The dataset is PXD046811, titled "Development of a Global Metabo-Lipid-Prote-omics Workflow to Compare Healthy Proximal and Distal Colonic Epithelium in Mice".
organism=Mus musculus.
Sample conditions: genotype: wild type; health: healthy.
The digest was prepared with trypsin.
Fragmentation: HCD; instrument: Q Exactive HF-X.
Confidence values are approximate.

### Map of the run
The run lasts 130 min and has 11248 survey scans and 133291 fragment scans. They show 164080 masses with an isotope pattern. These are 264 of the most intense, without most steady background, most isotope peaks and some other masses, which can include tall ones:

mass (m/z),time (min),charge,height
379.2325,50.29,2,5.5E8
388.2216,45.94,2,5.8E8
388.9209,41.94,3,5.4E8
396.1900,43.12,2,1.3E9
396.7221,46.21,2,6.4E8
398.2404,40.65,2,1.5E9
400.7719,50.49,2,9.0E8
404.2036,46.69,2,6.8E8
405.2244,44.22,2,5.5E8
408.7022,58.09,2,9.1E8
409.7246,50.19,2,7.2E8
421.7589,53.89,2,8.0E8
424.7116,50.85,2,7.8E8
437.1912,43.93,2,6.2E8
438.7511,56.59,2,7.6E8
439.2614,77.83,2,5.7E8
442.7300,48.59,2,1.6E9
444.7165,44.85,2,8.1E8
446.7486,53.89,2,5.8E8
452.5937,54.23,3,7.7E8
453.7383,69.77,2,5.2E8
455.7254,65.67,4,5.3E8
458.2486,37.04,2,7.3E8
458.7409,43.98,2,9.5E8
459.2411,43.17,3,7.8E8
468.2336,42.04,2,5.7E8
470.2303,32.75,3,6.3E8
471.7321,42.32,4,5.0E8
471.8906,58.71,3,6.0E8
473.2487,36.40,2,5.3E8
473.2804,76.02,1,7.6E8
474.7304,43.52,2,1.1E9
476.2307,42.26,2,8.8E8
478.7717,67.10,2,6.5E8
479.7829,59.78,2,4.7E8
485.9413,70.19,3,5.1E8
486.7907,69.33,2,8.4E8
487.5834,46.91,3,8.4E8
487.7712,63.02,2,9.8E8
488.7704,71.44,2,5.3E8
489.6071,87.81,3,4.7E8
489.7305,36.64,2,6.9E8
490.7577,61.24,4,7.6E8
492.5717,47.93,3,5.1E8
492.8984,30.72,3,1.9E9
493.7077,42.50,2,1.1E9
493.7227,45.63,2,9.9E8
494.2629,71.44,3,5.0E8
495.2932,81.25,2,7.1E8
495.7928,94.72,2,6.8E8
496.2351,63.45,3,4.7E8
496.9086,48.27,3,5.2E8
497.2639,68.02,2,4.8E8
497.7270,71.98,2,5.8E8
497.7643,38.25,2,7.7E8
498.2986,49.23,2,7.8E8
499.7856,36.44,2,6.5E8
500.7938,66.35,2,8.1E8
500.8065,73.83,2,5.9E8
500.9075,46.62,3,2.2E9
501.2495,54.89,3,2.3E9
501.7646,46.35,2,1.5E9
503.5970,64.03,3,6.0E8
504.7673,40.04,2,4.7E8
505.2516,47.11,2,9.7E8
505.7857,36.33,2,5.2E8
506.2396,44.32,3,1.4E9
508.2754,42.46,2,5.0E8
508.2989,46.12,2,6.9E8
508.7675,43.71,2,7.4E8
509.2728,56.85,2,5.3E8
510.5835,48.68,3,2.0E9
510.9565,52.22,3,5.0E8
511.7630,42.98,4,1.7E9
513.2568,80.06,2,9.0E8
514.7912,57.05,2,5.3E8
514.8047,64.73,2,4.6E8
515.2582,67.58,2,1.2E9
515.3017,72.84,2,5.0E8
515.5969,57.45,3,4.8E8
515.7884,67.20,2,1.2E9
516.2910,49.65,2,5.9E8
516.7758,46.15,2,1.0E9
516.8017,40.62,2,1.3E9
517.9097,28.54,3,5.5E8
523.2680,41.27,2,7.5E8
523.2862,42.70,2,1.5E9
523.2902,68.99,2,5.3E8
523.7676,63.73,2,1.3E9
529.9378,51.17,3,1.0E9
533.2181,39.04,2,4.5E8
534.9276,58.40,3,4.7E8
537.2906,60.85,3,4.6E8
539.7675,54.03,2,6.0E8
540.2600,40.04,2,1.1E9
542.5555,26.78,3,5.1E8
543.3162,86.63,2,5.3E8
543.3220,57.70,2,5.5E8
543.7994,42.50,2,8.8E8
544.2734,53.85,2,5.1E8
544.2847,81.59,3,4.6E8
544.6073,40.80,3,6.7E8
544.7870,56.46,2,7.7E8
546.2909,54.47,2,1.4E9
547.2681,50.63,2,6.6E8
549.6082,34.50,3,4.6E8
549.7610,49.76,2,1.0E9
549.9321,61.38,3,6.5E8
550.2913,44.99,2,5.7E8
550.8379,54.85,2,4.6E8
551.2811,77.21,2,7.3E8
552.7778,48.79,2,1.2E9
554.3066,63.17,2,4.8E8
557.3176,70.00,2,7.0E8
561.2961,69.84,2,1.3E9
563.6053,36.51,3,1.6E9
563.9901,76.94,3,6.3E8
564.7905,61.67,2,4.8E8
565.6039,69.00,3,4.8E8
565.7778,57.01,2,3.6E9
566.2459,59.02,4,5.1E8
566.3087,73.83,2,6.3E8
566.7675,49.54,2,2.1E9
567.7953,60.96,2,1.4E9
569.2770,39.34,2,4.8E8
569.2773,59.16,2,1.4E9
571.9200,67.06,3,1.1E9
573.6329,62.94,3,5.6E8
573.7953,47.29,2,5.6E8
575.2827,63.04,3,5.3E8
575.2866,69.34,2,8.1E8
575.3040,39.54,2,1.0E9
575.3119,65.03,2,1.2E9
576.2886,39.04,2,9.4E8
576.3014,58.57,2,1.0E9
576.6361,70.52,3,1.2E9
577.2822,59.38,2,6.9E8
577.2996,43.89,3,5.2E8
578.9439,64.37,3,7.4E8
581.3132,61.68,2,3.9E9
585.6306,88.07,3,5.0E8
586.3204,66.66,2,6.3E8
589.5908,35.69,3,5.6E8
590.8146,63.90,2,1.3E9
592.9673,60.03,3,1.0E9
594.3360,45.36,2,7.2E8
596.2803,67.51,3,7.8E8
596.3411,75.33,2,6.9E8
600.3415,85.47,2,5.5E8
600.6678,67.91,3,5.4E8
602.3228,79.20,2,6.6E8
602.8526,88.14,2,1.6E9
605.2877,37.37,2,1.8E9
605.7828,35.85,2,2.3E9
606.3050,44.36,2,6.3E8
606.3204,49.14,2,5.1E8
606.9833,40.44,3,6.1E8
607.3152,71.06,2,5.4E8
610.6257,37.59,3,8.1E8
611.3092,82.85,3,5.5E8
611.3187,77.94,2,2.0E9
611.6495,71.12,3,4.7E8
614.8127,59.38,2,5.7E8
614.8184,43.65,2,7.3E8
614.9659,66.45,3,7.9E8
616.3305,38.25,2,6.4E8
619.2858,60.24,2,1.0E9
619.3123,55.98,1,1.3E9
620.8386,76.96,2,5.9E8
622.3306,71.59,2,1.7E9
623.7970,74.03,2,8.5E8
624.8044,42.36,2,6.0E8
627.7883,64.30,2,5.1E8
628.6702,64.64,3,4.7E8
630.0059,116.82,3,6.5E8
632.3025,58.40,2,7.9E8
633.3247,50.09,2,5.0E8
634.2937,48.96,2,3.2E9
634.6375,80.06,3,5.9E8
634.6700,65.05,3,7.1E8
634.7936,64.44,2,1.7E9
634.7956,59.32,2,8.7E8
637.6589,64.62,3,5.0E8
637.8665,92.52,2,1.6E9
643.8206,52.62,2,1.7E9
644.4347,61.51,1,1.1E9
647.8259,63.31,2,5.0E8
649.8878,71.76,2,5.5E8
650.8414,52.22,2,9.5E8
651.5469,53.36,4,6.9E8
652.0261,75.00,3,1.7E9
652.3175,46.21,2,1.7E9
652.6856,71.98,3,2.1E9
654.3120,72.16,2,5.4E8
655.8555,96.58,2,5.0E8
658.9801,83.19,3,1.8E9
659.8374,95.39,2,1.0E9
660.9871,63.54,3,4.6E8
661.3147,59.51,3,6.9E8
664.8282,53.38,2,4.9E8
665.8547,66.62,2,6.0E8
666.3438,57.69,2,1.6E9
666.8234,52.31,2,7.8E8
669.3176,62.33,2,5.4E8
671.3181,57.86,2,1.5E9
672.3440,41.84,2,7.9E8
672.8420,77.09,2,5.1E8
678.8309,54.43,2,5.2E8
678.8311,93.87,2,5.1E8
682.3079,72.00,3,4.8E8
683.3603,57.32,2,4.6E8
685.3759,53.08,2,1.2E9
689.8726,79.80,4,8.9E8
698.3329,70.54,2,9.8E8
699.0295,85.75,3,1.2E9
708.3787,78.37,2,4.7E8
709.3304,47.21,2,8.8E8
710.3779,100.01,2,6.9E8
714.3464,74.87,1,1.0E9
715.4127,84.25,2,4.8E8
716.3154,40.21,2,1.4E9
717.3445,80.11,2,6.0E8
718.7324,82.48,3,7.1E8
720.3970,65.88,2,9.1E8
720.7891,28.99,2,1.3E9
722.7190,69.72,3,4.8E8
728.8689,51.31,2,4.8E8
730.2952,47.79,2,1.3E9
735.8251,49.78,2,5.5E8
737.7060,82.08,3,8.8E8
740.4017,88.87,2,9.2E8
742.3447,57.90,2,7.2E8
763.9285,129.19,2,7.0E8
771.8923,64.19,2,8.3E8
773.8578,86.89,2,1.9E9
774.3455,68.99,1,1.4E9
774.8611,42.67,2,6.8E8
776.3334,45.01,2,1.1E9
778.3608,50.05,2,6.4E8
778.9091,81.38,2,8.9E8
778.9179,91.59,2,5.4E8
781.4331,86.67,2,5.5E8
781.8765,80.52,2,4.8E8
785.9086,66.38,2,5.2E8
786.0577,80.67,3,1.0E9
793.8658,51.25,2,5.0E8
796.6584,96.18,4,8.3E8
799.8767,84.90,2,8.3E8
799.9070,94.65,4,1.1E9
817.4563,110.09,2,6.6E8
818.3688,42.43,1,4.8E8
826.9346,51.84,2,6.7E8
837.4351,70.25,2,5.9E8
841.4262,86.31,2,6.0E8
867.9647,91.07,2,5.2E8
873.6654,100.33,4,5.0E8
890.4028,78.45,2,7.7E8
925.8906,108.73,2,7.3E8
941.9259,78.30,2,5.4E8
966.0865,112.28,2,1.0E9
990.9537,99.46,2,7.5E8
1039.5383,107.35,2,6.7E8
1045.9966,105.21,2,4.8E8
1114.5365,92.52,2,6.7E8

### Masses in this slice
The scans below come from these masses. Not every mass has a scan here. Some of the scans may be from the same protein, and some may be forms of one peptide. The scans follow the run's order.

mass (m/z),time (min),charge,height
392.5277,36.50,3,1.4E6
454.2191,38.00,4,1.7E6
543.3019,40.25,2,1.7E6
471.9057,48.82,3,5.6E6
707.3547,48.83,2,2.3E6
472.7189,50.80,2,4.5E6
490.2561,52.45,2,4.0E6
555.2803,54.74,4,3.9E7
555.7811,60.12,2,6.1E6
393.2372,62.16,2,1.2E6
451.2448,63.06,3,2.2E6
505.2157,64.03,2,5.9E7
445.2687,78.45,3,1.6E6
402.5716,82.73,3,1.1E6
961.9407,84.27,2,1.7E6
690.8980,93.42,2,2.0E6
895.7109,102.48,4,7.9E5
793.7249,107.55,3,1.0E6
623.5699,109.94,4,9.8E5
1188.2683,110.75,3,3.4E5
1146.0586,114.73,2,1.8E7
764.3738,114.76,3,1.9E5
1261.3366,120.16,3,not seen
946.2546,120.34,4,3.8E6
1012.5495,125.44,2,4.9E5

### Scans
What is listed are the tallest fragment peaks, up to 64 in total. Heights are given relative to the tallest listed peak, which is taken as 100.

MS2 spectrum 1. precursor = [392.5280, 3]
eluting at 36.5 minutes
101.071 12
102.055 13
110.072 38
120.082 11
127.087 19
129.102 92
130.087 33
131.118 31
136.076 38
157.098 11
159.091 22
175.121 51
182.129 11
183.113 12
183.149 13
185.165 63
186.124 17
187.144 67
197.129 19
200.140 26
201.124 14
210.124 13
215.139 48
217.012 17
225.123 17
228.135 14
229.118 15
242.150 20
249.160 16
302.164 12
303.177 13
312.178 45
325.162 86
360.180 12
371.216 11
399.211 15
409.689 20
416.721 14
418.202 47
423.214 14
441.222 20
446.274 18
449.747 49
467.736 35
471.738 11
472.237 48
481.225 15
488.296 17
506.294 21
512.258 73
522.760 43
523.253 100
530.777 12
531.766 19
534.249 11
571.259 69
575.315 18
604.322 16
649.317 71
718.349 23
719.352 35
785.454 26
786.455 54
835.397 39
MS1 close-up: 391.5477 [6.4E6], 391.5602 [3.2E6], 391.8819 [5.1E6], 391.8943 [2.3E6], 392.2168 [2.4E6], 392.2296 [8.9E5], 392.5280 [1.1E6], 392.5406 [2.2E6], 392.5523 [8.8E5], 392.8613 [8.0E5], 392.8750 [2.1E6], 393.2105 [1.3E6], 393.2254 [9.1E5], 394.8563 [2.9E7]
Sequences that fit:
  LTTDFHNAEK (prob. 55%)
  none of these (prob. 45%)
Protein: Transferrin receptor protein 1 (Tfrc, Q62351), if the peptide is right
Peak identities: {"481.225": "y8^2+", "215.139": "b2", "129.102": "y1-18", "130.087": "y1-17", "197.129": "b2-18", "187.144": "a2", "102.055": "immonium E", "110.072": "immonium H", "120.082": "immonium F"}
Probably mixed in: IQVWHAEHR (3+, m/z 392.54): b2 242.150, y2 312.178, y3 441.222, y4 512.258, y5 649.317, y6 835.397

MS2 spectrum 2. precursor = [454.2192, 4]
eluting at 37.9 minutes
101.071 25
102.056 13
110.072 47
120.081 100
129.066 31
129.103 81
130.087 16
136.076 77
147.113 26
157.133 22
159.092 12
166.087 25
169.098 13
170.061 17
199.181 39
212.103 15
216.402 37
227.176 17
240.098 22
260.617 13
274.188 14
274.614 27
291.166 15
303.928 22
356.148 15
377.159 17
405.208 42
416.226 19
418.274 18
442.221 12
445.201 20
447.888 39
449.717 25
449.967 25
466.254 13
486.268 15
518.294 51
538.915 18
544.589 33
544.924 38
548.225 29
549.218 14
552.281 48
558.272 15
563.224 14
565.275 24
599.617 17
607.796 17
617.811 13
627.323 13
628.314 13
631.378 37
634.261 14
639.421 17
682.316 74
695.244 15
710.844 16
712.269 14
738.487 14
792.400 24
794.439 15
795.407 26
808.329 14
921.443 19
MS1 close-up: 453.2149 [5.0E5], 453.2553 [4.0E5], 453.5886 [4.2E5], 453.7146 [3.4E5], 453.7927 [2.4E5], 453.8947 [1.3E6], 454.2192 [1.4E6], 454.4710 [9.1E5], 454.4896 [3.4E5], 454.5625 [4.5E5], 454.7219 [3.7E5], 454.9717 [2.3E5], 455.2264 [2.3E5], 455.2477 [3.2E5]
Sequences that fit:
  QQHGEANKENIRQDF (prob. 90%)
Protein: Pre-mRNA-splicing factor SPF27 (Bcas2, Q9D287)
Peak identities: {"166.087": "y1", "565.275": "y4", "792.400": "y6", "921.443": "y7", "617.811": "y10^2+", "710.844": "y12^2+", "240.098": "b2-17", "377.159": "b3-17", "563.224": "b5-17", "634.261": "b6-17", "101.071": "a1", "449.717": "prec-18^4+", "449.967": "prec-17^4+", "102.056": "immonium E", "110.072": "immonium H", "120.081": "immonium F"}
Probably mixed in: QQGDHYILNGSK (3+, m/z 453.89): y1 147.113, y3 291.166, y4 405.208, y5 518.294, y6 631.378, y7 794.439

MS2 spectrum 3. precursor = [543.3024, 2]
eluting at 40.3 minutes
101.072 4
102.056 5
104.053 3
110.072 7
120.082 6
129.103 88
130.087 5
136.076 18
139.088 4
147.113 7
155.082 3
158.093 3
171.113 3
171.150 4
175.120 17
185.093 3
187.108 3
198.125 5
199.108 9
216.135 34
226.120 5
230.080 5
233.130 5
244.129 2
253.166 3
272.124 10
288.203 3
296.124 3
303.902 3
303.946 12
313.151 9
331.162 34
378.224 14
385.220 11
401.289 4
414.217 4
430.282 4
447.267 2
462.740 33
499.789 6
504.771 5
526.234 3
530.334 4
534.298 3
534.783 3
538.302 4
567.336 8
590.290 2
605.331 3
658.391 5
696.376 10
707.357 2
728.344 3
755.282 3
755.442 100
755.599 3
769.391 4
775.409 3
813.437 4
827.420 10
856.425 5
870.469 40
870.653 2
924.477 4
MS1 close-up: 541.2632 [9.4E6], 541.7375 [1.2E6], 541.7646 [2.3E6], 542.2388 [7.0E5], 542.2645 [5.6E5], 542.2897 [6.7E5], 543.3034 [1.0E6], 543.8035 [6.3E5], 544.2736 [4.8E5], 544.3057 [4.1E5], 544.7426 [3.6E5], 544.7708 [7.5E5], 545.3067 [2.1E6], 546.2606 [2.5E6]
Sequences that fit:
  SKDPQEILR (prob. 99%)
Protein: Cholinesterase (Bche, Q03311)
Peak identities: {"175.120": "y1", "288.203": "y2", "401.289": "y3", "530.334": "y4", "658.391": "y5", "755.442": "y6", "378.224": "y6^2+", "870.469": "y7", "499.789": "y8^2+", "216.135": "b2", "331.162": "b3", "158.093": "y1-17", "198.125": "b2-18", "199.108": "b2-17", "313.151": "b3-18", "534.298": "prec-18^2+", "534.783": "prec-17^2+", "226.120": "internal-PQ", "244.129": "internal-KD", "101.072": "immonium Q", "102.056": "immonium E"}
Probably mixed in: YPMEHGVVR (2+, m/z 544.27): y5 567.336, y6 696.376, y7 827.420, y8 924.477

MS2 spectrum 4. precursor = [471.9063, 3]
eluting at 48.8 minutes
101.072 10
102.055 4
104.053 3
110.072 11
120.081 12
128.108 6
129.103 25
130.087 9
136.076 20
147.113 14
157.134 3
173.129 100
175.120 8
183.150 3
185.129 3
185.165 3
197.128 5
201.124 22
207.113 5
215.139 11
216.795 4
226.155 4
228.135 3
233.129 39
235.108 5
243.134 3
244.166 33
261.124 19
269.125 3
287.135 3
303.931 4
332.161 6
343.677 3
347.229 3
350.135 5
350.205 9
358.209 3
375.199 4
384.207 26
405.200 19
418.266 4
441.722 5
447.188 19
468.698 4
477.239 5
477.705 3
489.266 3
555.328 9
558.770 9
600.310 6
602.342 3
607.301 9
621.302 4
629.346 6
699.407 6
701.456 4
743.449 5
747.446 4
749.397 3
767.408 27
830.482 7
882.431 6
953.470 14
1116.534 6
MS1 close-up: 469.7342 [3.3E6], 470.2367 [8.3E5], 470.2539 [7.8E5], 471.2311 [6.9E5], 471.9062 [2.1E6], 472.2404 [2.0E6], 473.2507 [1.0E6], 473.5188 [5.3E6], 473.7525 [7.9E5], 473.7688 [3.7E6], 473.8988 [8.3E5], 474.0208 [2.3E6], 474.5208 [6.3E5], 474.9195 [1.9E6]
Sequences that fit:
  TVPYADPDHASLK (prob. 99%)
Protein: Presequence protease, mitochondrial (Pitrm1, Q8K411)
Peak identities: {"147.113": "y1", "347.229": "y3", "418.266": "y4", "555.328": "y5", "767.408": "y7", "384.207": "y7^2+", "882.431": "y8", "441.722": "y8^2+", "953.470": "y9", "477.239": "y9^2+", "1116.534": "y10", "558.770": "y10^2+", "607.301": "y11^2+", "405.200": "y11^3+", "201.124": "b2", "129.103": "y1-18", "130.087": "y1-17", "749.397": "y7-18", "375.199": "y7-18^2+", "173.129": "a2", "197.128": "internal-VP", "207.113": "internal-YA-28", "233.129": "internal-PY-28", "235.108": "internal-YA", "261.124": "internal-PY", "332.161": "internal-PYA", "350.135": "internal-YAD", "447.188": "internal-PYAD", "621.302": "internal-PDHASL", "110.072": "immonium H", "136.076": "immonium Y"}

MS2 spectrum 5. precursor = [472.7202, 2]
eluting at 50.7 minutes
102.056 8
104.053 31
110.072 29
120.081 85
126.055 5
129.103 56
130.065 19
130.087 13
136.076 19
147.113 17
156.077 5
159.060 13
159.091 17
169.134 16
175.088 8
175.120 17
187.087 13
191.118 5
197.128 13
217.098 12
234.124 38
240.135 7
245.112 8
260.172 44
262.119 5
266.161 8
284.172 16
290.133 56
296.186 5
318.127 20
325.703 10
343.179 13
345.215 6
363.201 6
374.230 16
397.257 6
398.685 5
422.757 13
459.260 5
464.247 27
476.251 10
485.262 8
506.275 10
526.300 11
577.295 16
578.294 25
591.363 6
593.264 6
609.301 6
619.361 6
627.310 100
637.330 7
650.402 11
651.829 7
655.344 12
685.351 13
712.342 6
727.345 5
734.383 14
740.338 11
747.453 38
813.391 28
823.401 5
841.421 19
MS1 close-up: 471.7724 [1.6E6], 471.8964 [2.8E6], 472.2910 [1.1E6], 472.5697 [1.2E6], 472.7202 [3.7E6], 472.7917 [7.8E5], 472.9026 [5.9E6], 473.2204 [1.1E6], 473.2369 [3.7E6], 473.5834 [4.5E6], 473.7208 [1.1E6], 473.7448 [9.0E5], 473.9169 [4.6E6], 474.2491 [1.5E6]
Sequences that fit:
  MWYTSTR (prob. 99%)
Protein: Threonine synthase-like 2 (Thnsl2, Q80W22)
Peak identities: {"175.120": "y1", "363.201": "y3", "464.247": "y4", "627.310": "y5", "813.391": "y6", "318.127": "b2", "609.301": "y5-18", "398.685": "y6-17^2+", "290.133": "a2", "104.053": "immonium M", "136.076": "immonium Y", "159.091": "immonium W"}
Probably mixed in: VRYSLDPENPTK (3+, m/z 473.58): y1 147.113, y3 345.215, y4 459.260, b4 506.275, b5 619.361, y6 685.351, b6 734.383

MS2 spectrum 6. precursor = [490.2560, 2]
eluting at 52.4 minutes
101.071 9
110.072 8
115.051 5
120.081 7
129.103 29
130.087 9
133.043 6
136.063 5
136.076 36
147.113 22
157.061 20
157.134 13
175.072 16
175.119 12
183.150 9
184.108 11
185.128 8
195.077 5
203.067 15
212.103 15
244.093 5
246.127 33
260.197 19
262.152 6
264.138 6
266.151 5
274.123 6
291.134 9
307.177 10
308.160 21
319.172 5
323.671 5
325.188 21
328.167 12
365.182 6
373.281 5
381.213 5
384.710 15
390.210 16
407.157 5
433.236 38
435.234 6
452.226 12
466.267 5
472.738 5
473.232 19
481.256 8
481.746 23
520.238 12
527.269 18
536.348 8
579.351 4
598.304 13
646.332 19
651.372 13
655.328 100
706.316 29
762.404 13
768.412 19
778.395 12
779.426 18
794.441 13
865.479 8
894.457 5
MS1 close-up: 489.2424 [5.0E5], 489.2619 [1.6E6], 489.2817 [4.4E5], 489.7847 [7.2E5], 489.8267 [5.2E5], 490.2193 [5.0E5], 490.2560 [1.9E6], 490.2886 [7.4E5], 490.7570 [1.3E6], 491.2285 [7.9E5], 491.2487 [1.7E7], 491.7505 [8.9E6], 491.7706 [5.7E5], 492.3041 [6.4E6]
Sequences that fit:
  NPIGAHASGR (prob. 99%)
Protein: UDP-glucose 4-epimerase (Gale, Q8R059)
Peak identities: {"175.119": "y1", "319.172": "y3", "390.210": "y4", "527.269": "y5", "264.138": "y5^2+", "598.304": "y6", "655.328": "y7", "328.167": "y7^2+", "768.412": "y8", "384.710": "y8^2+", "433.236": "y9^2+", "212.103": "b2", "325.188": "b3", "195.077": "b2-17", "307.177": "b3-18", "308.160": "b3-17", "365.182": "b4-17", "435.234": "b5-18", "184.108": "a2", "481.256": "prec-18^2+", "481.746": "prec-17^2+", "110.072": "immonium H"}

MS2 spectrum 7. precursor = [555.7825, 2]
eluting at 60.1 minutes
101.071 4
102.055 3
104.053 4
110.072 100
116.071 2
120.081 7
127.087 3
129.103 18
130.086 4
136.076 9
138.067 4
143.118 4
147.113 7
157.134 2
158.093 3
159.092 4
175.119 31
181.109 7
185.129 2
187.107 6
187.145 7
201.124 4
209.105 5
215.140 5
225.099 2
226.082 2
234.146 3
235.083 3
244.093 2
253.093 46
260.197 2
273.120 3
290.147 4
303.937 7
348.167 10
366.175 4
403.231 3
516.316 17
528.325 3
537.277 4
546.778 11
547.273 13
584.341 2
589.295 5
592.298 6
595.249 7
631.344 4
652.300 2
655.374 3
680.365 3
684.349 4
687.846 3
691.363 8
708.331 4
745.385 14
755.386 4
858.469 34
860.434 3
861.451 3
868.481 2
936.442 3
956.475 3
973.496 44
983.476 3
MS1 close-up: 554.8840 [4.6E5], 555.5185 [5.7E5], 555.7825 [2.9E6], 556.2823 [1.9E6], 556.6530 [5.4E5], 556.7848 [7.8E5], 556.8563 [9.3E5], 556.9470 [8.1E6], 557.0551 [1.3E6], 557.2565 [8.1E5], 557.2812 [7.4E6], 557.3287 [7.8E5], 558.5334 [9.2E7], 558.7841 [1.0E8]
Sequences that fit:
  HDLNDLIDR (prob. 99%)
Protein: Threonine synthase-like 2 (Thnsl2, Q80W22)
Peak identities: {"175.119": "y1", "290.147": "y2", "403.231": "y3", "516.316": "y4", "631.344": "y5", "745.385": "y6", "858.469": "y7", "973.496": "y8", "253.093": "b2", "366.175": "b3", "595.249": "b5", "708.331": "b6", "936.442": "b8", "158.093": "y1-17", "273.120": "y2-17", "956.475": "y8-17", "235.083": "b2-18", "348.167": "b3-18", "225.099": "a2", "546.778": "prec-18^2+", "547.273": "prec-17^2+", "110.072": "immonium H"}

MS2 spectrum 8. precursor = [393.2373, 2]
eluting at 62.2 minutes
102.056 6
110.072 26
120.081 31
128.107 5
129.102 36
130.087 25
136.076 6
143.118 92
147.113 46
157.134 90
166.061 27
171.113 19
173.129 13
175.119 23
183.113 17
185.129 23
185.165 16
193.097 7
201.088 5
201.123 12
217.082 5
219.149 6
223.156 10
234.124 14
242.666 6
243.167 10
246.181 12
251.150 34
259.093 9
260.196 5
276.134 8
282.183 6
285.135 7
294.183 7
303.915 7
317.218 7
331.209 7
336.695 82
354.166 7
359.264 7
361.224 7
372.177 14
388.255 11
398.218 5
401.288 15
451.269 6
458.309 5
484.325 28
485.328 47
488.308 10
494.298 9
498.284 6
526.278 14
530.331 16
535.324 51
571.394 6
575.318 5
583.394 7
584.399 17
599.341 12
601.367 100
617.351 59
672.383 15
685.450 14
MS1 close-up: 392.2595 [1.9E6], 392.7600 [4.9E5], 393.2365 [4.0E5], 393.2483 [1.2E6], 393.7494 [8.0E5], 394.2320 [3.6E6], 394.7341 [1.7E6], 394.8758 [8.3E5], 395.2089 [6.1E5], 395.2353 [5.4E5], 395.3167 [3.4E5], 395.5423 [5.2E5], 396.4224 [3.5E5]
Sequences that fit:
  IHFAGLK (prob. 99%)
Protein: UDP-glucose 4-epimerase (Gale, Q8R059)
Peak identities: {"147.113": "y1", "260.196": "y2", "317.218": "y3", "388.255": "y4", "535.324": "y5", "672.383": "y6", "336.695": "y6^2+", "251.150": "b2", "398.218": "b3", "526.278": "b5", "129.102": "y1-18", "130.087": "y1-17", "243.167": "y2-17", "223.156": "a2", "498.284": "a5", "276.134": "internal-FAG", "110.072": "immonium H", "120.081": "immonium F"}

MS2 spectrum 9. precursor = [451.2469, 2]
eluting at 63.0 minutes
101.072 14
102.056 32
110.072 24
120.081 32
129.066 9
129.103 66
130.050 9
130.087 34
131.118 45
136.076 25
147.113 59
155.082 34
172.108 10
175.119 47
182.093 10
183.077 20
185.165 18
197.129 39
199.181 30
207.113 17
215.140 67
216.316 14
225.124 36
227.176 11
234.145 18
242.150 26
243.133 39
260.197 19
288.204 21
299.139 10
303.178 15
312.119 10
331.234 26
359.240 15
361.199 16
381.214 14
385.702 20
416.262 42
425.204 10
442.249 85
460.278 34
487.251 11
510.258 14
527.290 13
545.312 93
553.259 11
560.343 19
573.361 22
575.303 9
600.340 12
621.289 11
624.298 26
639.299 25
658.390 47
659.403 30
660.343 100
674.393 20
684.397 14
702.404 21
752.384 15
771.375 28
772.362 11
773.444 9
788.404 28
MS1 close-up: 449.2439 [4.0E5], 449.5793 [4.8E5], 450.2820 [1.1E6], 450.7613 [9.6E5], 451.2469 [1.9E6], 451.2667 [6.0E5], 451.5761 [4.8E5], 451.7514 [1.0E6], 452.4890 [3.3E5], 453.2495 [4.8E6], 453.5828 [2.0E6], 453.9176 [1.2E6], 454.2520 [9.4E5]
Sequences that fit:
  LQDWALR (prob. 99%)
Protein: Guanidinoacetate N-methyltransferase (Gamt, O35969)
Peak identities: {"175.119": "y1", "288.204": "y2", "359.240": "y3", "545.312": "y4", "660.343": "y5", "788.404": "y6", "242.150": "b2", "771.375": "y6-17", "385.702": "y6-18^2+", "225.124": "b2-17", "442.249": "prec-18^2+", "101.072": "immonium Q"}
Probably mixed in: TKEQILEEFSK (3+, m/z 451.24): y1 147.113, y2 234.145, y3 381.214, b4 487.251, y4 510.258, b5 600.340, y5 639.299, y6 752.384

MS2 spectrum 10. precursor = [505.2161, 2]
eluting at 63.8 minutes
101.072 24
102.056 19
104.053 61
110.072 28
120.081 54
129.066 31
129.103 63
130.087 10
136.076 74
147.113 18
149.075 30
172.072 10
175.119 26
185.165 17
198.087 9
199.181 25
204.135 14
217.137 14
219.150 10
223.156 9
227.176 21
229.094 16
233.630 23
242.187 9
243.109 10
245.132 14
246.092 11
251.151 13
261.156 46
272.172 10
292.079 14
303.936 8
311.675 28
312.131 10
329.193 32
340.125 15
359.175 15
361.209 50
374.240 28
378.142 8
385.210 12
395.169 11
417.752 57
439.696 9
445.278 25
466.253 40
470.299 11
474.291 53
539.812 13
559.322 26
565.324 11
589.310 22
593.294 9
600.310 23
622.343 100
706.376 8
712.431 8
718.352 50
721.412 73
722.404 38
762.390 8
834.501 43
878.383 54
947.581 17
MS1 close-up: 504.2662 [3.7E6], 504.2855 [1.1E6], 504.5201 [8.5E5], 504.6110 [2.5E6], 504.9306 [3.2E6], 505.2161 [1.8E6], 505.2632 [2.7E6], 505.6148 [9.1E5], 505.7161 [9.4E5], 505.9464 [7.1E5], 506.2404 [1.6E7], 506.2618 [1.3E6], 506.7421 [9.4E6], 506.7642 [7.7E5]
Sequences that fit:
  MC(+57.02)EDLWR (prob. 99%)
Protein: UDP-glucose 4-epimerase (Gale, Q8R059)
Peak identities: {"175.119": "y1", "589.310": "y4", "718.352": "y5", "878.383": "y6", "439.696": "y6^2+", "292.079": "b2", "102.056": "immonium E", "104.053": "immonium M"}

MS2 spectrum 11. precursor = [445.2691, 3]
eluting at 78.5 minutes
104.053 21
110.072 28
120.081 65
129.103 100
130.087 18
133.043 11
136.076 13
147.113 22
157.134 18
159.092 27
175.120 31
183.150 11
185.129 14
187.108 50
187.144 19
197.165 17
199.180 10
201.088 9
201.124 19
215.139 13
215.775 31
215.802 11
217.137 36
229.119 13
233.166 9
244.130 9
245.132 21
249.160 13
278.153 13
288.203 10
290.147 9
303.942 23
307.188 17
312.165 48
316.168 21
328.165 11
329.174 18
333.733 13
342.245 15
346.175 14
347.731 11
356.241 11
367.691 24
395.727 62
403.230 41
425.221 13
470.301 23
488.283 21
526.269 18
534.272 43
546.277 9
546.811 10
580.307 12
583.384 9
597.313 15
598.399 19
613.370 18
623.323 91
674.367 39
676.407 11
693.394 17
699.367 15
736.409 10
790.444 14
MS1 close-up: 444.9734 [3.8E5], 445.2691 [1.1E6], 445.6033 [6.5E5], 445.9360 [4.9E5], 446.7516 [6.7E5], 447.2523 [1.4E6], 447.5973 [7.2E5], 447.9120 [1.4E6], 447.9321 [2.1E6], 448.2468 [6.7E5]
Sequences that fit:
  KLLDKLPTFMK (prob. 99%)
Protein: Gasdermin-C3 (Gsdmc3, Q8CB12) (or a close relative)
Peak identities: {"147.113": "y1", "278.153": "y2", "425.221": "y3", "526.269": "y4", "623.323": "y5", "312.165": "y5^2+", "736.409": "y6", "546.811": "y9^2+", "470.301": "b4", "598.399": "b5", "356.241": "b6^2+", "129.103": "y1-18", "130.087": "y1-17", "347.731": "b6-17^2+", "328.165": "internal-PTF-18", "346.175": "internal-PTF", "104.053": "immonium M", "120.081": "immonium F"}

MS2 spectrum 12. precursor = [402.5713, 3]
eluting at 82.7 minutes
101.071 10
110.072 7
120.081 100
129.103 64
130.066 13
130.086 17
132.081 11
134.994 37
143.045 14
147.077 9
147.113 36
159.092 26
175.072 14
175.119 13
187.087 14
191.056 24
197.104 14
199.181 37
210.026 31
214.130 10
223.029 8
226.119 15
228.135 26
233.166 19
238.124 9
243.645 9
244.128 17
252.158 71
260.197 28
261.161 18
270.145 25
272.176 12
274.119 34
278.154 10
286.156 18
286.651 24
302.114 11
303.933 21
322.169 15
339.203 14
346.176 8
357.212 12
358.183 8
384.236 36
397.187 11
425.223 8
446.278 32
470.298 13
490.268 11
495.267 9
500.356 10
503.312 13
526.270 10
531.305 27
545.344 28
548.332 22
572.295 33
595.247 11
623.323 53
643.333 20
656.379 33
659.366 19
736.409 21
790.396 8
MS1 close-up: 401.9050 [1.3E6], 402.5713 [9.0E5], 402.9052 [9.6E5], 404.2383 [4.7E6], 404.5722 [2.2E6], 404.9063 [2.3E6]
Compared with scan 11, the neutral mass is about 128.09 Da lighter. The peaks in common include that scan's y1, y2, y3, y4, y5 and y6. Shifted by that mass: that scan's b5 to 470.298 (b4 here).
Sequences that fit:
  LLDKLPTFMK (prob. 99%)
Protein: Gasdermin-C3 (Gsdmc3, Q8CB12) (or a close relative)
Peak identities: {"147.113": "y1", "278.154": "y2", "425.223": "y3", "526.270": "y4", "623.323": "y5", "736.409": "y6", "490.268": "y8^2+", "470.298": "b4", "129.103": "y1-18", "130.086": "y1-17", "199.181": "a2", "346.176": "internal-PTF", "357.212": "internal-LDK", "120.081": "immonium F"}
Probably mixed in: GRLGFQVWLK (3+, m/z 401.90): b2 214.130, y2 260.197, b4 384.236, y3 446.278, b5 531.305, y4 545.344, b6 659.366

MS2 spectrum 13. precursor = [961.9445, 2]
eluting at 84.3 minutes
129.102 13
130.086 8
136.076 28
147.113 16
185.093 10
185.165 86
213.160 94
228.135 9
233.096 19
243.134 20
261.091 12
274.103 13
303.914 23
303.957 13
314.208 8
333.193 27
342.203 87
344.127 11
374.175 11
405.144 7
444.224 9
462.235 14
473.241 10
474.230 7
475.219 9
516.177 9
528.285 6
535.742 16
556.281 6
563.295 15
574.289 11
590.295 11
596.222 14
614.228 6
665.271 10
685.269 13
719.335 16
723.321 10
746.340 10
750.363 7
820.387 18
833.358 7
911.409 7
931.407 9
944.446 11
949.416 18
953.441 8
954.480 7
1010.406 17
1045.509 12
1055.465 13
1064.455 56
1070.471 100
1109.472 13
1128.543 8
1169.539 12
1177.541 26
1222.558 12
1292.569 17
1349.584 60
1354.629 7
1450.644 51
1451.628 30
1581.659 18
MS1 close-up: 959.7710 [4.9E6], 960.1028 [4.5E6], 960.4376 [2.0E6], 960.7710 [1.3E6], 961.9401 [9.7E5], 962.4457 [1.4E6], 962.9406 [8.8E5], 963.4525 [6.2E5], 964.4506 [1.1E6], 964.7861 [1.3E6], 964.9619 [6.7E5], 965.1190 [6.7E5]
Sequences that fit:
  VLEMTGDIDETEQEWK (prob. 90%)
Protein: Cholinesterase (Bche, Q03311)
Peak identities: {"147.113": "y1", "333.193": "y2", "462.235": "y3", "590.295": "y4", "719.335": "y5", "820.387": "y6", "949.416": "y7", "1064.455": "y8", "1177.541": "y9", "1292.569": "y10", "1349.584": "y11", "1450.644": "y12", "1581.659": "y13", "213.160": "b2", "342.203": "b3", "473.241": "b4", "574.289": "b5", "746.340": "b7", "129.102": "y1-18", "130.086": "y1-17", "444.224": "y3-18", "931.407": "y7-18", "556.281": "b5-18", "185.165": "a2", "314.208": "a3", "233.096": "internal-MT", "243.134": "internal-LE", "261.091": "internal-EM", "274.103": "internal-TGD", "374.175": "internal-LEM", "405.144": "internal-MTGD", "475.219": "internal-LEMT"}

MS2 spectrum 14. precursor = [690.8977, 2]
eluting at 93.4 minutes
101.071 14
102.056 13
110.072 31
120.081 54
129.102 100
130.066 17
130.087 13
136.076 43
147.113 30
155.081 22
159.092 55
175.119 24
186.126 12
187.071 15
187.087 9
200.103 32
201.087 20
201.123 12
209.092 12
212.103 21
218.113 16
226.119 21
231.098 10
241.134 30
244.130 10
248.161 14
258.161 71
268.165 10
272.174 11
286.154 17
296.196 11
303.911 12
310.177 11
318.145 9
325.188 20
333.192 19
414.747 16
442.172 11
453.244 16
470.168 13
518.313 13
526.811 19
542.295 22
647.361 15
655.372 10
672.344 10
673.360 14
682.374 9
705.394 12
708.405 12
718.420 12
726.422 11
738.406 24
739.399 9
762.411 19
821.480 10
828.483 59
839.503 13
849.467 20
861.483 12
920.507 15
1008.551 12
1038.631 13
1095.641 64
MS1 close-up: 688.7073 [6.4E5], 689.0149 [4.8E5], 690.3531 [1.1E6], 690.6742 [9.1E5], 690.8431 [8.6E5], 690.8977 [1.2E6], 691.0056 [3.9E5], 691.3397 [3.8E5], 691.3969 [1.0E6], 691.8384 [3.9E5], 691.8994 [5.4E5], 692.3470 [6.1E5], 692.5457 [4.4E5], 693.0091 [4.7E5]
Sequences that fit:
  WVGPLPVEATLAK (prob. 90%)
Protein: Peptidylprolyl isomerase domain and WD repeat-containing protein 1 (Ppwd1, Q8CEC6)
Peak identities: {"147.113": "y1", "828.483": "y8", "414.747": "y8^2+", "1038.631": "y10", "1095.641": "y11", "286.154": "b2", "129.102": "y1-18", "130.087": "y1-17", "201.123": "y2-17", "258.161": "a2", "268.165": "internal-GPL", "102.056": "immonium E", "159.092": "immonium W"}

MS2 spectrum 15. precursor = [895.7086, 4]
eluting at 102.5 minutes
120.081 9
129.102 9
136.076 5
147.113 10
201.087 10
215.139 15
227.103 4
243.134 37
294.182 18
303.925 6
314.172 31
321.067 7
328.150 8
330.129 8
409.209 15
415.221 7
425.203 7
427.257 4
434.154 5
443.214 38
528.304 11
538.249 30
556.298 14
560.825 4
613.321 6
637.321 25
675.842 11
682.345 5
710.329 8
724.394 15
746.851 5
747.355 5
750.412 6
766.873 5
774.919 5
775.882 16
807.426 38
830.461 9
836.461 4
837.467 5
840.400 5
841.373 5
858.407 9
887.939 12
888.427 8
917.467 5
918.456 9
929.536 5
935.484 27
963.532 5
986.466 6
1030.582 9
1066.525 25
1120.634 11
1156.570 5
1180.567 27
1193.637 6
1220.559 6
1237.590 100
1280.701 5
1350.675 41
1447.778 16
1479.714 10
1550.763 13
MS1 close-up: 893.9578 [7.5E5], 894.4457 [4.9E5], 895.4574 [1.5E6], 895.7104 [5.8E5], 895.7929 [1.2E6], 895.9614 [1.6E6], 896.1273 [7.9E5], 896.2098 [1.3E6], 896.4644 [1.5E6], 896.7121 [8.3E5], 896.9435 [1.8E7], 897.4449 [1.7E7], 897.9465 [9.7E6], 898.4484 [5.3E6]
Sequences that fit:
  C(+57.02)C(+57.02)LASASAVKFPEAVQAAGLTPETPAEILALEHK (prob. 60%)
  none of these (prob. 40%)
Protein: Threonine synthase-like 2 (Thnsl2, Q80W22), if the peptide is right
Peak identities: {"147.113": "y1", "1120.634": "y10", "560.825": "y10^2+", "1447.778": "y13", "724.394": "y13^2+", "774.919": "y14^2+", "321.067": "b2", "434.154": "b3", "746.851": "b14^2+", "129.102": "y1-18", "120.081": "immonium F", "747.355": "b14^2+ M+1"}
Probably mixed in: QIHNFISTSTFSQYTVVDDIAVAK (3+, m/z 895.46): y8 830.461, y9 929.536, y10 1030.582, y11 1193.637

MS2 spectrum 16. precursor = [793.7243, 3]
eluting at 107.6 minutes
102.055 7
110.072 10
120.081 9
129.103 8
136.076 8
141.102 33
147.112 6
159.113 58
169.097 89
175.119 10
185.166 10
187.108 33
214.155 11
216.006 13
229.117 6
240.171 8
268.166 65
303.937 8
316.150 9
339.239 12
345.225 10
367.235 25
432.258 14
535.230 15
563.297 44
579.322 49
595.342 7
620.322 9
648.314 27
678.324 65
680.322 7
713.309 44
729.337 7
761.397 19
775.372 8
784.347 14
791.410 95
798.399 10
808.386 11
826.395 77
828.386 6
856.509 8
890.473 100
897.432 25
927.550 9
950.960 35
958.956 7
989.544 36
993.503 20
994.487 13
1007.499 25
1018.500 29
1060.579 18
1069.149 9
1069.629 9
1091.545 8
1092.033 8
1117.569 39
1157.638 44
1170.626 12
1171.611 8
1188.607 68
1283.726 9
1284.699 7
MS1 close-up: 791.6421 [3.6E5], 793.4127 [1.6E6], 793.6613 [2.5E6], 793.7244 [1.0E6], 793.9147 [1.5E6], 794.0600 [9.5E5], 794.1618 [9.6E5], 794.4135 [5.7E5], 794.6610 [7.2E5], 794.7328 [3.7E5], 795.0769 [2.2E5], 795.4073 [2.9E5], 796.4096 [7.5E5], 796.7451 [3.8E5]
Sequences that fit:
  SVEFEEM(+15.99)DILDQAALQHLFK (prob. 90%)
Protein: UDP-glucose 4-epimerase (Gale, Q8R059)
Peak identities: {"147.112": "y1", "856.509": "y7", "927.550": "y8", "1170.626": "y10", "1283.726": "y11", "958.956": "y16^2+", "187.108": "b2", "316.150": "b3", "129.103": "y1-18", "169.097": "b2-18", "159.113": "a2", "102.055": "immonium E", "110.072": "immonium H", "120.081": "immonium F"}

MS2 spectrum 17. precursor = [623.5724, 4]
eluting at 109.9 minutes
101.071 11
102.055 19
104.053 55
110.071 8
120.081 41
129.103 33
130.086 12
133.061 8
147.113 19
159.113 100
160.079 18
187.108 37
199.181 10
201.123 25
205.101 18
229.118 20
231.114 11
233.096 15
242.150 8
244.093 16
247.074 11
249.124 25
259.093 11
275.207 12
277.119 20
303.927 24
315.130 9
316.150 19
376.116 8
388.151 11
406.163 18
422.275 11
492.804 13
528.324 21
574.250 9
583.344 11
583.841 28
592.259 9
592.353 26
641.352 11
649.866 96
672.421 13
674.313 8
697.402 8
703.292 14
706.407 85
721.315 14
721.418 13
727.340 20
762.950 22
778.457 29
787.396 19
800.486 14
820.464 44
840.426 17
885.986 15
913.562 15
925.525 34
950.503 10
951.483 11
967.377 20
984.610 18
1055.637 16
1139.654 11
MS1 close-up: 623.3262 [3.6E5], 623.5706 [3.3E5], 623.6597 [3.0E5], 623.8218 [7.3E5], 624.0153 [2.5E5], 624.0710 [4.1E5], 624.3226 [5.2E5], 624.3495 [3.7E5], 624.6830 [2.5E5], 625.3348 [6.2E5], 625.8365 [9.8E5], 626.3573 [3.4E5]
Relative to scan 16, the neutral mass is about 112.11 Da heavier. Recurring here: that scan's b2, b3 and y1.
Sequences that fit:
  SVEFEEMDILDQAALQHLFKK (prob. 99%)
Protein: UDP-glucose 4-epimerase (Gale, Q8R059)
Peak identities: {"147.113": "y1", "275.207": "y2", "422.275": "y3", "672.421": "y5", "800.486": "y6", "913.562": "y7", "984.610": "y8", "492.804": "y8^2+", "1055.637": "y9", "528.324": "y9^2+", "592.353": "y10^2+", "649.866": "y11^2+", "706.407": "y12^2+", "762.950": "y13^2+", "820.464": "y14^2+", "885.986": "y15^2+", "950.503": "y16^2+", "187.108": "b2", "316.150": "b3", "592.259": "b5", "967.377": "b8", "129.103": "y1-18", "130.086": "y1-17", "583.841": "y10-17^2+", "641.352": "y11-17^2+", "697.402": "y12-18^2+", "574.250": "b5-18", "703.292": "b6-18", "159.113": "a2", "201.123": "internal-VE-28", "229.118": "internal-VE", "242.150": "internal-LQ", "244.093": "internal-DQ", "247.074": "internal-MD", "249.124": "internal-EF-28", "259.093": "internal-EE", "277.119": "internal-EF", "315.130": "internal-DQA", "376.116": "internal-EMD", "388.151": "internal-EFE-18", "406.163": "internal-EFE", "101.071": "immonium Q", "102.055": "immonium E", "104.053": "immonium M", "110.071": "immonium H", "120.081": "immonium F"}

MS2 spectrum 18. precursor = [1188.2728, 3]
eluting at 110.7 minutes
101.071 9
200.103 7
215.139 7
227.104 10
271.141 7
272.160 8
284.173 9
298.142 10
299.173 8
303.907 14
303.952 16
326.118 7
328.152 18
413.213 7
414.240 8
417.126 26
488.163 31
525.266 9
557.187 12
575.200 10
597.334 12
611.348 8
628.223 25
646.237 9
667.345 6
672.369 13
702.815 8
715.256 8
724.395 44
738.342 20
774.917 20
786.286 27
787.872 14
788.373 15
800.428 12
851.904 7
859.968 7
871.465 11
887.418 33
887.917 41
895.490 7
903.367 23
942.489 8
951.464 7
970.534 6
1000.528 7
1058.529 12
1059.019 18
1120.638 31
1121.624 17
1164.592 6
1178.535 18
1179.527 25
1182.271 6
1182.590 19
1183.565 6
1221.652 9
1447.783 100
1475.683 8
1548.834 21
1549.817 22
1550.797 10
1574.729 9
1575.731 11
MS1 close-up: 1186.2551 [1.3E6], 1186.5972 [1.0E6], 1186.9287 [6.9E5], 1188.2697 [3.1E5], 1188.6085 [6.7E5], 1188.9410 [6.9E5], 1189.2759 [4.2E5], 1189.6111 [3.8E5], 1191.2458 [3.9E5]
Sequences that fit:
  C(+39.99)C(+57.02)LASASAVKFPEAVQAAGLTPETPAEILALEHK (prob. 75%)
  none of these (prob. 25%)
Protein: Threonine synthase-like 2 (Thnsl2, Q80W22), if the peptide is right
Peak identities: {"284.173": "y2", "413.213": "y3", "597.334": "y5", "299.173": "y5^2+", "1120.638": "y10", "611.348": "y11^2+", "1447.783": "y13", "724.395": "y13^2+", "1548.834": "y14", "774.917": "y14^2+", "859.968": "y16^2+", "895.490": "y17^2+", "417.126": "b3", "488.163": "b4", "575.200": "b5", "646.237": "b6", "903.367": "b9", "1178.535": "b11", "702.815": "b13^2+", "1475.683": "b14", "738.342": "b14^2+", "1574.729": "b15", "787.872": "b15^2+", "851.904": "b16^2+", "887.418": "b17^2+", "951.464": "b19^2+", "1058.529": "b21^2+", "667.345": "y12-17^2+", "557.187": "b5-18", "628.223": "b6-18", "715.256": "b7-18", "786.286": "b8-18", "1182.271": "prec-18^3+", "1182.590": "prec-17^3+", "200.103": "internal-QA", "215.139": "internal-LT", "227.104": "internal-PE", "271.141": "internal-QAA", "272.160": "internal-LAS", "298.142": "internal-PEA", "328.152": "internal-TPE", "525.266": "internal-PEAVQ", "101.071": "immonium Q", "788.373": "b15^2+ M+1", "887.917": "b17^2+ M+1", "1575.731": "b15 M+1"}

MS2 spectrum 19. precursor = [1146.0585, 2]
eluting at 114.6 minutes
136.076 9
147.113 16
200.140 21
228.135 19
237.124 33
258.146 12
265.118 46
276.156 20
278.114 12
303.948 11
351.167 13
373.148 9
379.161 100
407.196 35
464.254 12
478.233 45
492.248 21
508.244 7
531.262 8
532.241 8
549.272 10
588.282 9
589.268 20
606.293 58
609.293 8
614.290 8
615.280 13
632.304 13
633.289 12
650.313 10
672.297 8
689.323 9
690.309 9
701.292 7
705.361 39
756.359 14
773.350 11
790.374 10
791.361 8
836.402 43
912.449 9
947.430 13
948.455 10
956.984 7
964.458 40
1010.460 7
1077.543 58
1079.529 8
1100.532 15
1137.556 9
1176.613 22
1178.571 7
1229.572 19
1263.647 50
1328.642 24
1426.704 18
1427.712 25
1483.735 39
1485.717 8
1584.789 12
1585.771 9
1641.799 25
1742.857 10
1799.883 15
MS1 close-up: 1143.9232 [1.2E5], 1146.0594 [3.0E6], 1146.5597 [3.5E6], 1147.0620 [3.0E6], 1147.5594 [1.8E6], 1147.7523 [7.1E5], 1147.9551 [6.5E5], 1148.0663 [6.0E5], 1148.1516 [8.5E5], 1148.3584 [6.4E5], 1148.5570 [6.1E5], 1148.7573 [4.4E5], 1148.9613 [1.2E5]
Sequences that fit:
  TYNLGTGTGYSVLQMVQAMEK (prob. 99%)
Protein: UDP-glucose 4-epimerase (Gale, Q8R059)
Peak identities: {"147.113": "y1", "276.156": "y2", "407.196": "y3", "478.233": "y4", "606.293": "y5", "705.361": "y6", "836.402": "y7", "964.458": "y8", "1077.543": "y9", "1176.613": "y10", "1263.647": "y11", "1426.704": "y12", "1483.735": "y13", "1584.789": "y14", "1641.799": "y15", "1742.857": "y16", "1799.883": "y17", "956.984": "y18^2+", "265.118": "b2", "379.161": "b3", "492.248": "b4", "549.272": "b5", "650.313": "b6", "258.146": "y2-18", "588.282": "y5-18", "589.268": "y5-17", "947.430": "y8-17", "531.262": "b5-18", "532.241": "b5-17", "632.304": "b6-18", "633.289": "b6-17", "689.323": "b7-18", "690.309": "b7-17", "790.374": "b8-18", "791.361": "b8-17", "1010.460": "b10-18", "237.124": "a2", "351.167": "a3", "464.254": "a4", "1137.556": "prec-17^2+", "200.140": "internal-NL-28", "228.135": "internal-NL", "278.114": "internal-YN", "136.076": "immonium Y"}
Probably mixed in: WGEAGAEYVVESTGVFTTMEK (2+, m/z 1146.03): y4 508.244, y5 609.293, b7 701.292, y6 756.359, y8 912.449, y10 1100.532, y11 1229.572, y12 1328.642, y13 1427.712

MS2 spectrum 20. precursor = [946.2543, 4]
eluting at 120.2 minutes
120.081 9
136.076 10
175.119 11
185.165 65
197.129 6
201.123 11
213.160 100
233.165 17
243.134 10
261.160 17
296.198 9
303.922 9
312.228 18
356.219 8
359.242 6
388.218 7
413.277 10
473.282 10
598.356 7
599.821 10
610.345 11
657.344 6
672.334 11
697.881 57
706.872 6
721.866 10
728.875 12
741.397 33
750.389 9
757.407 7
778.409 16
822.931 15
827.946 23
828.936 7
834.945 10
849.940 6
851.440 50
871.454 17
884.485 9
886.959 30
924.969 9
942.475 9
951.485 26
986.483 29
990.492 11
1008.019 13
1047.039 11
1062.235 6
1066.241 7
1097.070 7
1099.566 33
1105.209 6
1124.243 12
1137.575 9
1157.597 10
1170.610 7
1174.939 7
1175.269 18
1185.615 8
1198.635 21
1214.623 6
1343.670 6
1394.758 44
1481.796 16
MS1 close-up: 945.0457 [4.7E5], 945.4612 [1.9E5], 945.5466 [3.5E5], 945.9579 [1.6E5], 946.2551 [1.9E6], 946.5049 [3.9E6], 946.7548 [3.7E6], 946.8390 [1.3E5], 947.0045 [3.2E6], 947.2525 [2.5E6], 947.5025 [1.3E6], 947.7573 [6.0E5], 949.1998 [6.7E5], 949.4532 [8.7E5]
Sequences that fit:
  VLVTGGAGYIGSHTVLELLEAGYSPVVIDNFHNAIR (prob. 99%)
Protein: UDP-glucose 4-epimerase (Gale, Q8R059)
Peak identities: {"175.119": "y1", "359.242": "y3", "473.282": "y4", "610.345": "y5", "757.407": "y6", "871.454": "y7", "986.483": "y8", "1099.566": "y9", "1198.635": "y10", "599.821": "y10^2+", "1394.758": "y12", "697.881": "y12^2+", "1481.796": "y13", "741.397": "y13^2+", "822.931": "y14^2+", "851.440": "y15^2+", "886.959": "y16^2+", "951.485": "y17^2+", "1008.019": "y18^2+", "1157.597": "y33^3+", "213.160": "b2", "312.228": "b3", "413.277": "b4", "598.356": "b7", "657.344": "b14^2+", "827.946": "b17^2+", "884.485": "b18^2+", "942.475": "y17-18^2+", "185.165": "a2", "197.129": "internal-PV", "201.123": "internal-VT", "243.134": "internal-LE", "296.198": "internal-PVV", "356.219": "internal-LEL", "120.081": "immonium F", "136.076": "immonium Y"}

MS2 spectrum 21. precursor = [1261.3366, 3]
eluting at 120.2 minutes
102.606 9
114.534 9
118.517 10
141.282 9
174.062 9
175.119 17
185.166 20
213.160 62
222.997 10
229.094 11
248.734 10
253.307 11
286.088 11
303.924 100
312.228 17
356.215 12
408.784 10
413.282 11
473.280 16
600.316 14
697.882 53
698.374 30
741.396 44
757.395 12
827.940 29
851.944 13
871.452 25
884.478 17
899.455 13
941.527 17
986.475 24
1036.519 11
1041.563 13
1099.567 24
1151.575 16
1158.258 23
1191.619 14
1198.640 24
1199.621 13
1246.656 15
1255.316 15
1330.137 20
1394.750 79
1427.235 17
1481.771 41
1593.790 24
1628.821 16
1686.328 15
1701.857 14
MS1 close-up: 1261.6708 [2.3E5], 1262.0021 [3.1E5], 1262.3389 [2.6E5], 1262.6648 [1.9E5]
The same neutral mass as scan 20, in a different charge state and at about the same time. The peaks in common include scan 20's y7, y8, y9, y10, y12, y12^2+, y13 and y13^2+.
Sequences that fit:
  VLVTGGAGYIGSHTVLELLEAGYSPVVIDNFHNAIR (prob. 90%)
Protein: UDP-glucose 4-epimerase (Gale, Q8R059)
Peak identities: {"175.119": "y1", "473.280": "y4", "757.395": "y6", "871.452": "y7", "986.475": "y8", "1099.567": "y9", "1198.640": "y10", "1394.750": "y12", "697.882": "y12^2+", "1481.771": "y13", "741.396": "y13^2+", "1701.857": "y15", "213.160": "b2", "312.228": "b3", "413.282": "b4", "827.940": "b17^2+", "884.478": "b18^2+", "185.166": "a2", "1255.316": "prec-18^3+", "356.215": "internal-LEL"}

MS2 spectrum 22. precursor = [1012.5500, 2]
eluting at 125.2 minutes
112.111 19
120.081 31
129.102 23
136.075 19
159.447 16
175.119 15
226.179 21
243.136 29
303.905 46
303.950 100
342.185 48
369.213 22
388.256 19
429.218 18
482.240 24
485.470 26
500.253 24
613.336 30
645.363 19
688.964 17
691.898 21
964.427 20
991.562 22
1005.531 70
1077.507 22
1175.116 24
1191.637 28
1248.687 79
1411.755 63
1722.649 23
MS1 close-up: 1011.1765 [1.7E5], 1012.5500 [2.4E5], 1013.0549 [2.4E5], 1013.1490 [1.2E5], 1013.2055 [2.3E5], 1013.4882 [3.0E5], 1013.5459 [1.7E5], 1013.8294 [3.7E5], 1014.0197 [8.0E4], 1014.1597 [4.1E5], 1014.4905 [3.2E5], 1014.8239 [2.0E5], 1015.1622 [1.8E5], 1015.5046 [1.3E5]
Sequences that fit:
  MPLSALYGSLSFLQQLQK (prob. 90%)
Protein: Gasdermin-C3 (Gsdmc3, Q8CB12) (or a close relative)
Peak identities: {"388.256": "y3", "991.562": "y8", "1248.687": "y11", "1411.755": "y12", "342.185": "b3", "429.218": "b4", "500.253": "b5", "613.336": "b6", "129.102": "y1-18", "482.240": "b5-18", "369.213": "internal-PLSA", "645.363": "internal-PLSALY", "120.081": "immonium F", "136.075": "immonium Y"}

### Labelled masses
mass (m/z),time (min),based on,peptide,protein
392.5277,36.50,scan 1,LTTDFHNAEK (uncertain),"Tfrc, if the peptide is right"
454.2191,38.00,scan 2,QQHGEANKENIRQDF,Bcas2
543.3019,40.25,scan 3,SKDPQEILR,Bche
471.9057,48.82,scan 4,TVPYADPDHASLK,Pitrm1
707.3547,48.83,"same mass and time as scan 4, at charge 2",TVPYADPDHASLK,Pitrm1
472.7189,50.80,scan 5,MWYTSTR,Thnsl2
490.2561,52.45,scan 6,NPIGAHASGR,Gale
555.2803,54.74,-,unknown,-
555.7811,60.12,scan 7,HDLNDLIDR,Thnsl2
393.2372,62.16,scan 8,IHFAGLK,Gale
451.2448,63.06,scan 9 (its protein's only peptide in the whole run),LQDWALR,Gamt (rests on one peptide)
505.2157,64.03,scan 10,MC(+57.02)EDLWR,Gale
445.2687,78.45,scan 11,KLLDKLPTFMK,Gsdmc3 (or a close relative)
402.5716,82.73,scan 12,LLDKLPTFMK,Gsdmc3 (or a close relative)
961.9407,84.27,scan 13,VLEMTGDIDETEQEWK,Bche
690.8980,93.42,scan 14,WVGPLPVEATLAK,Ppwd1
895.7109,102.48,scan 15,C(+57.02)C(+57.02)LASASAVKFPEAVQAAGLTPETPAEILALEHK (uncertain),"Thnsl2, if the peptide is right"
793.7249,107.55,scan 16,SVEFEEM(+15.99)DILDQAALQHLFK,Gale
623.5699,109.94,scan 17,SVEFEEMDILDQAALQHLFKK,Gale
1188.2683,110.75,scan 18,C(+39.99)C(+57.02)LASASAVKFPEAVQAAGLTPETPAEILALEHK (uncertain),"Thnsl2, if the peptide is right"
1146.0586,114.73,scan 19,TYNLGTGTGYSVLQMVQAMEK,Gale
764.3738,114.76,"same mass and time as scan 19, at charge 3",TYNLGTGTGYSVLQMVQAMEK,Gale
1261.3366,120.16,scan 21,VLVTGGAGYIGSHTVLELLEAGYSPVVIDNFHNAIR,Gale
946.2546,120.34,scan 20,VLVTGGAGYIGSHTVLELLEAGYSPVVIDNFHNAIR,Gale
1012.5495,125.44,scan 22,MPLSALYGSLSFLQQLQK,Gsdmc3 (or a close relative)

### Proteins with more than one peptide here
- Scans 3 and 13: 2 peptides of Cholinesterase (Bche, Q03311). These scans cover residues 295-303 and 558-573 of its 603 residues.
- Scans 5 and 7: 2 peptides of Threonine synthase-like 2 (Thnsl2, Q80W22). These scans cover residues 1-7 and 71-79 of its 483 residues. Scans 15 and 18 may belong here too.
- Scans 6, 8, 10, 16, 17, 19, 20 and 21: 7 peptides of UDP-glucose 4-epimerase (Gale, Q8R059). These scans cover residues 4-39, 58-78, 85-91, 186-195, 265-285 and 328-334 of its 347 residues.
- Scans 11, 12 and 22: 3 peptides of Gasdermin-C3 (Gsdmc3, Q8CB12). These scans cover residues 130-140 and 449-466 of its 480 residues. Each could also come from a close relative.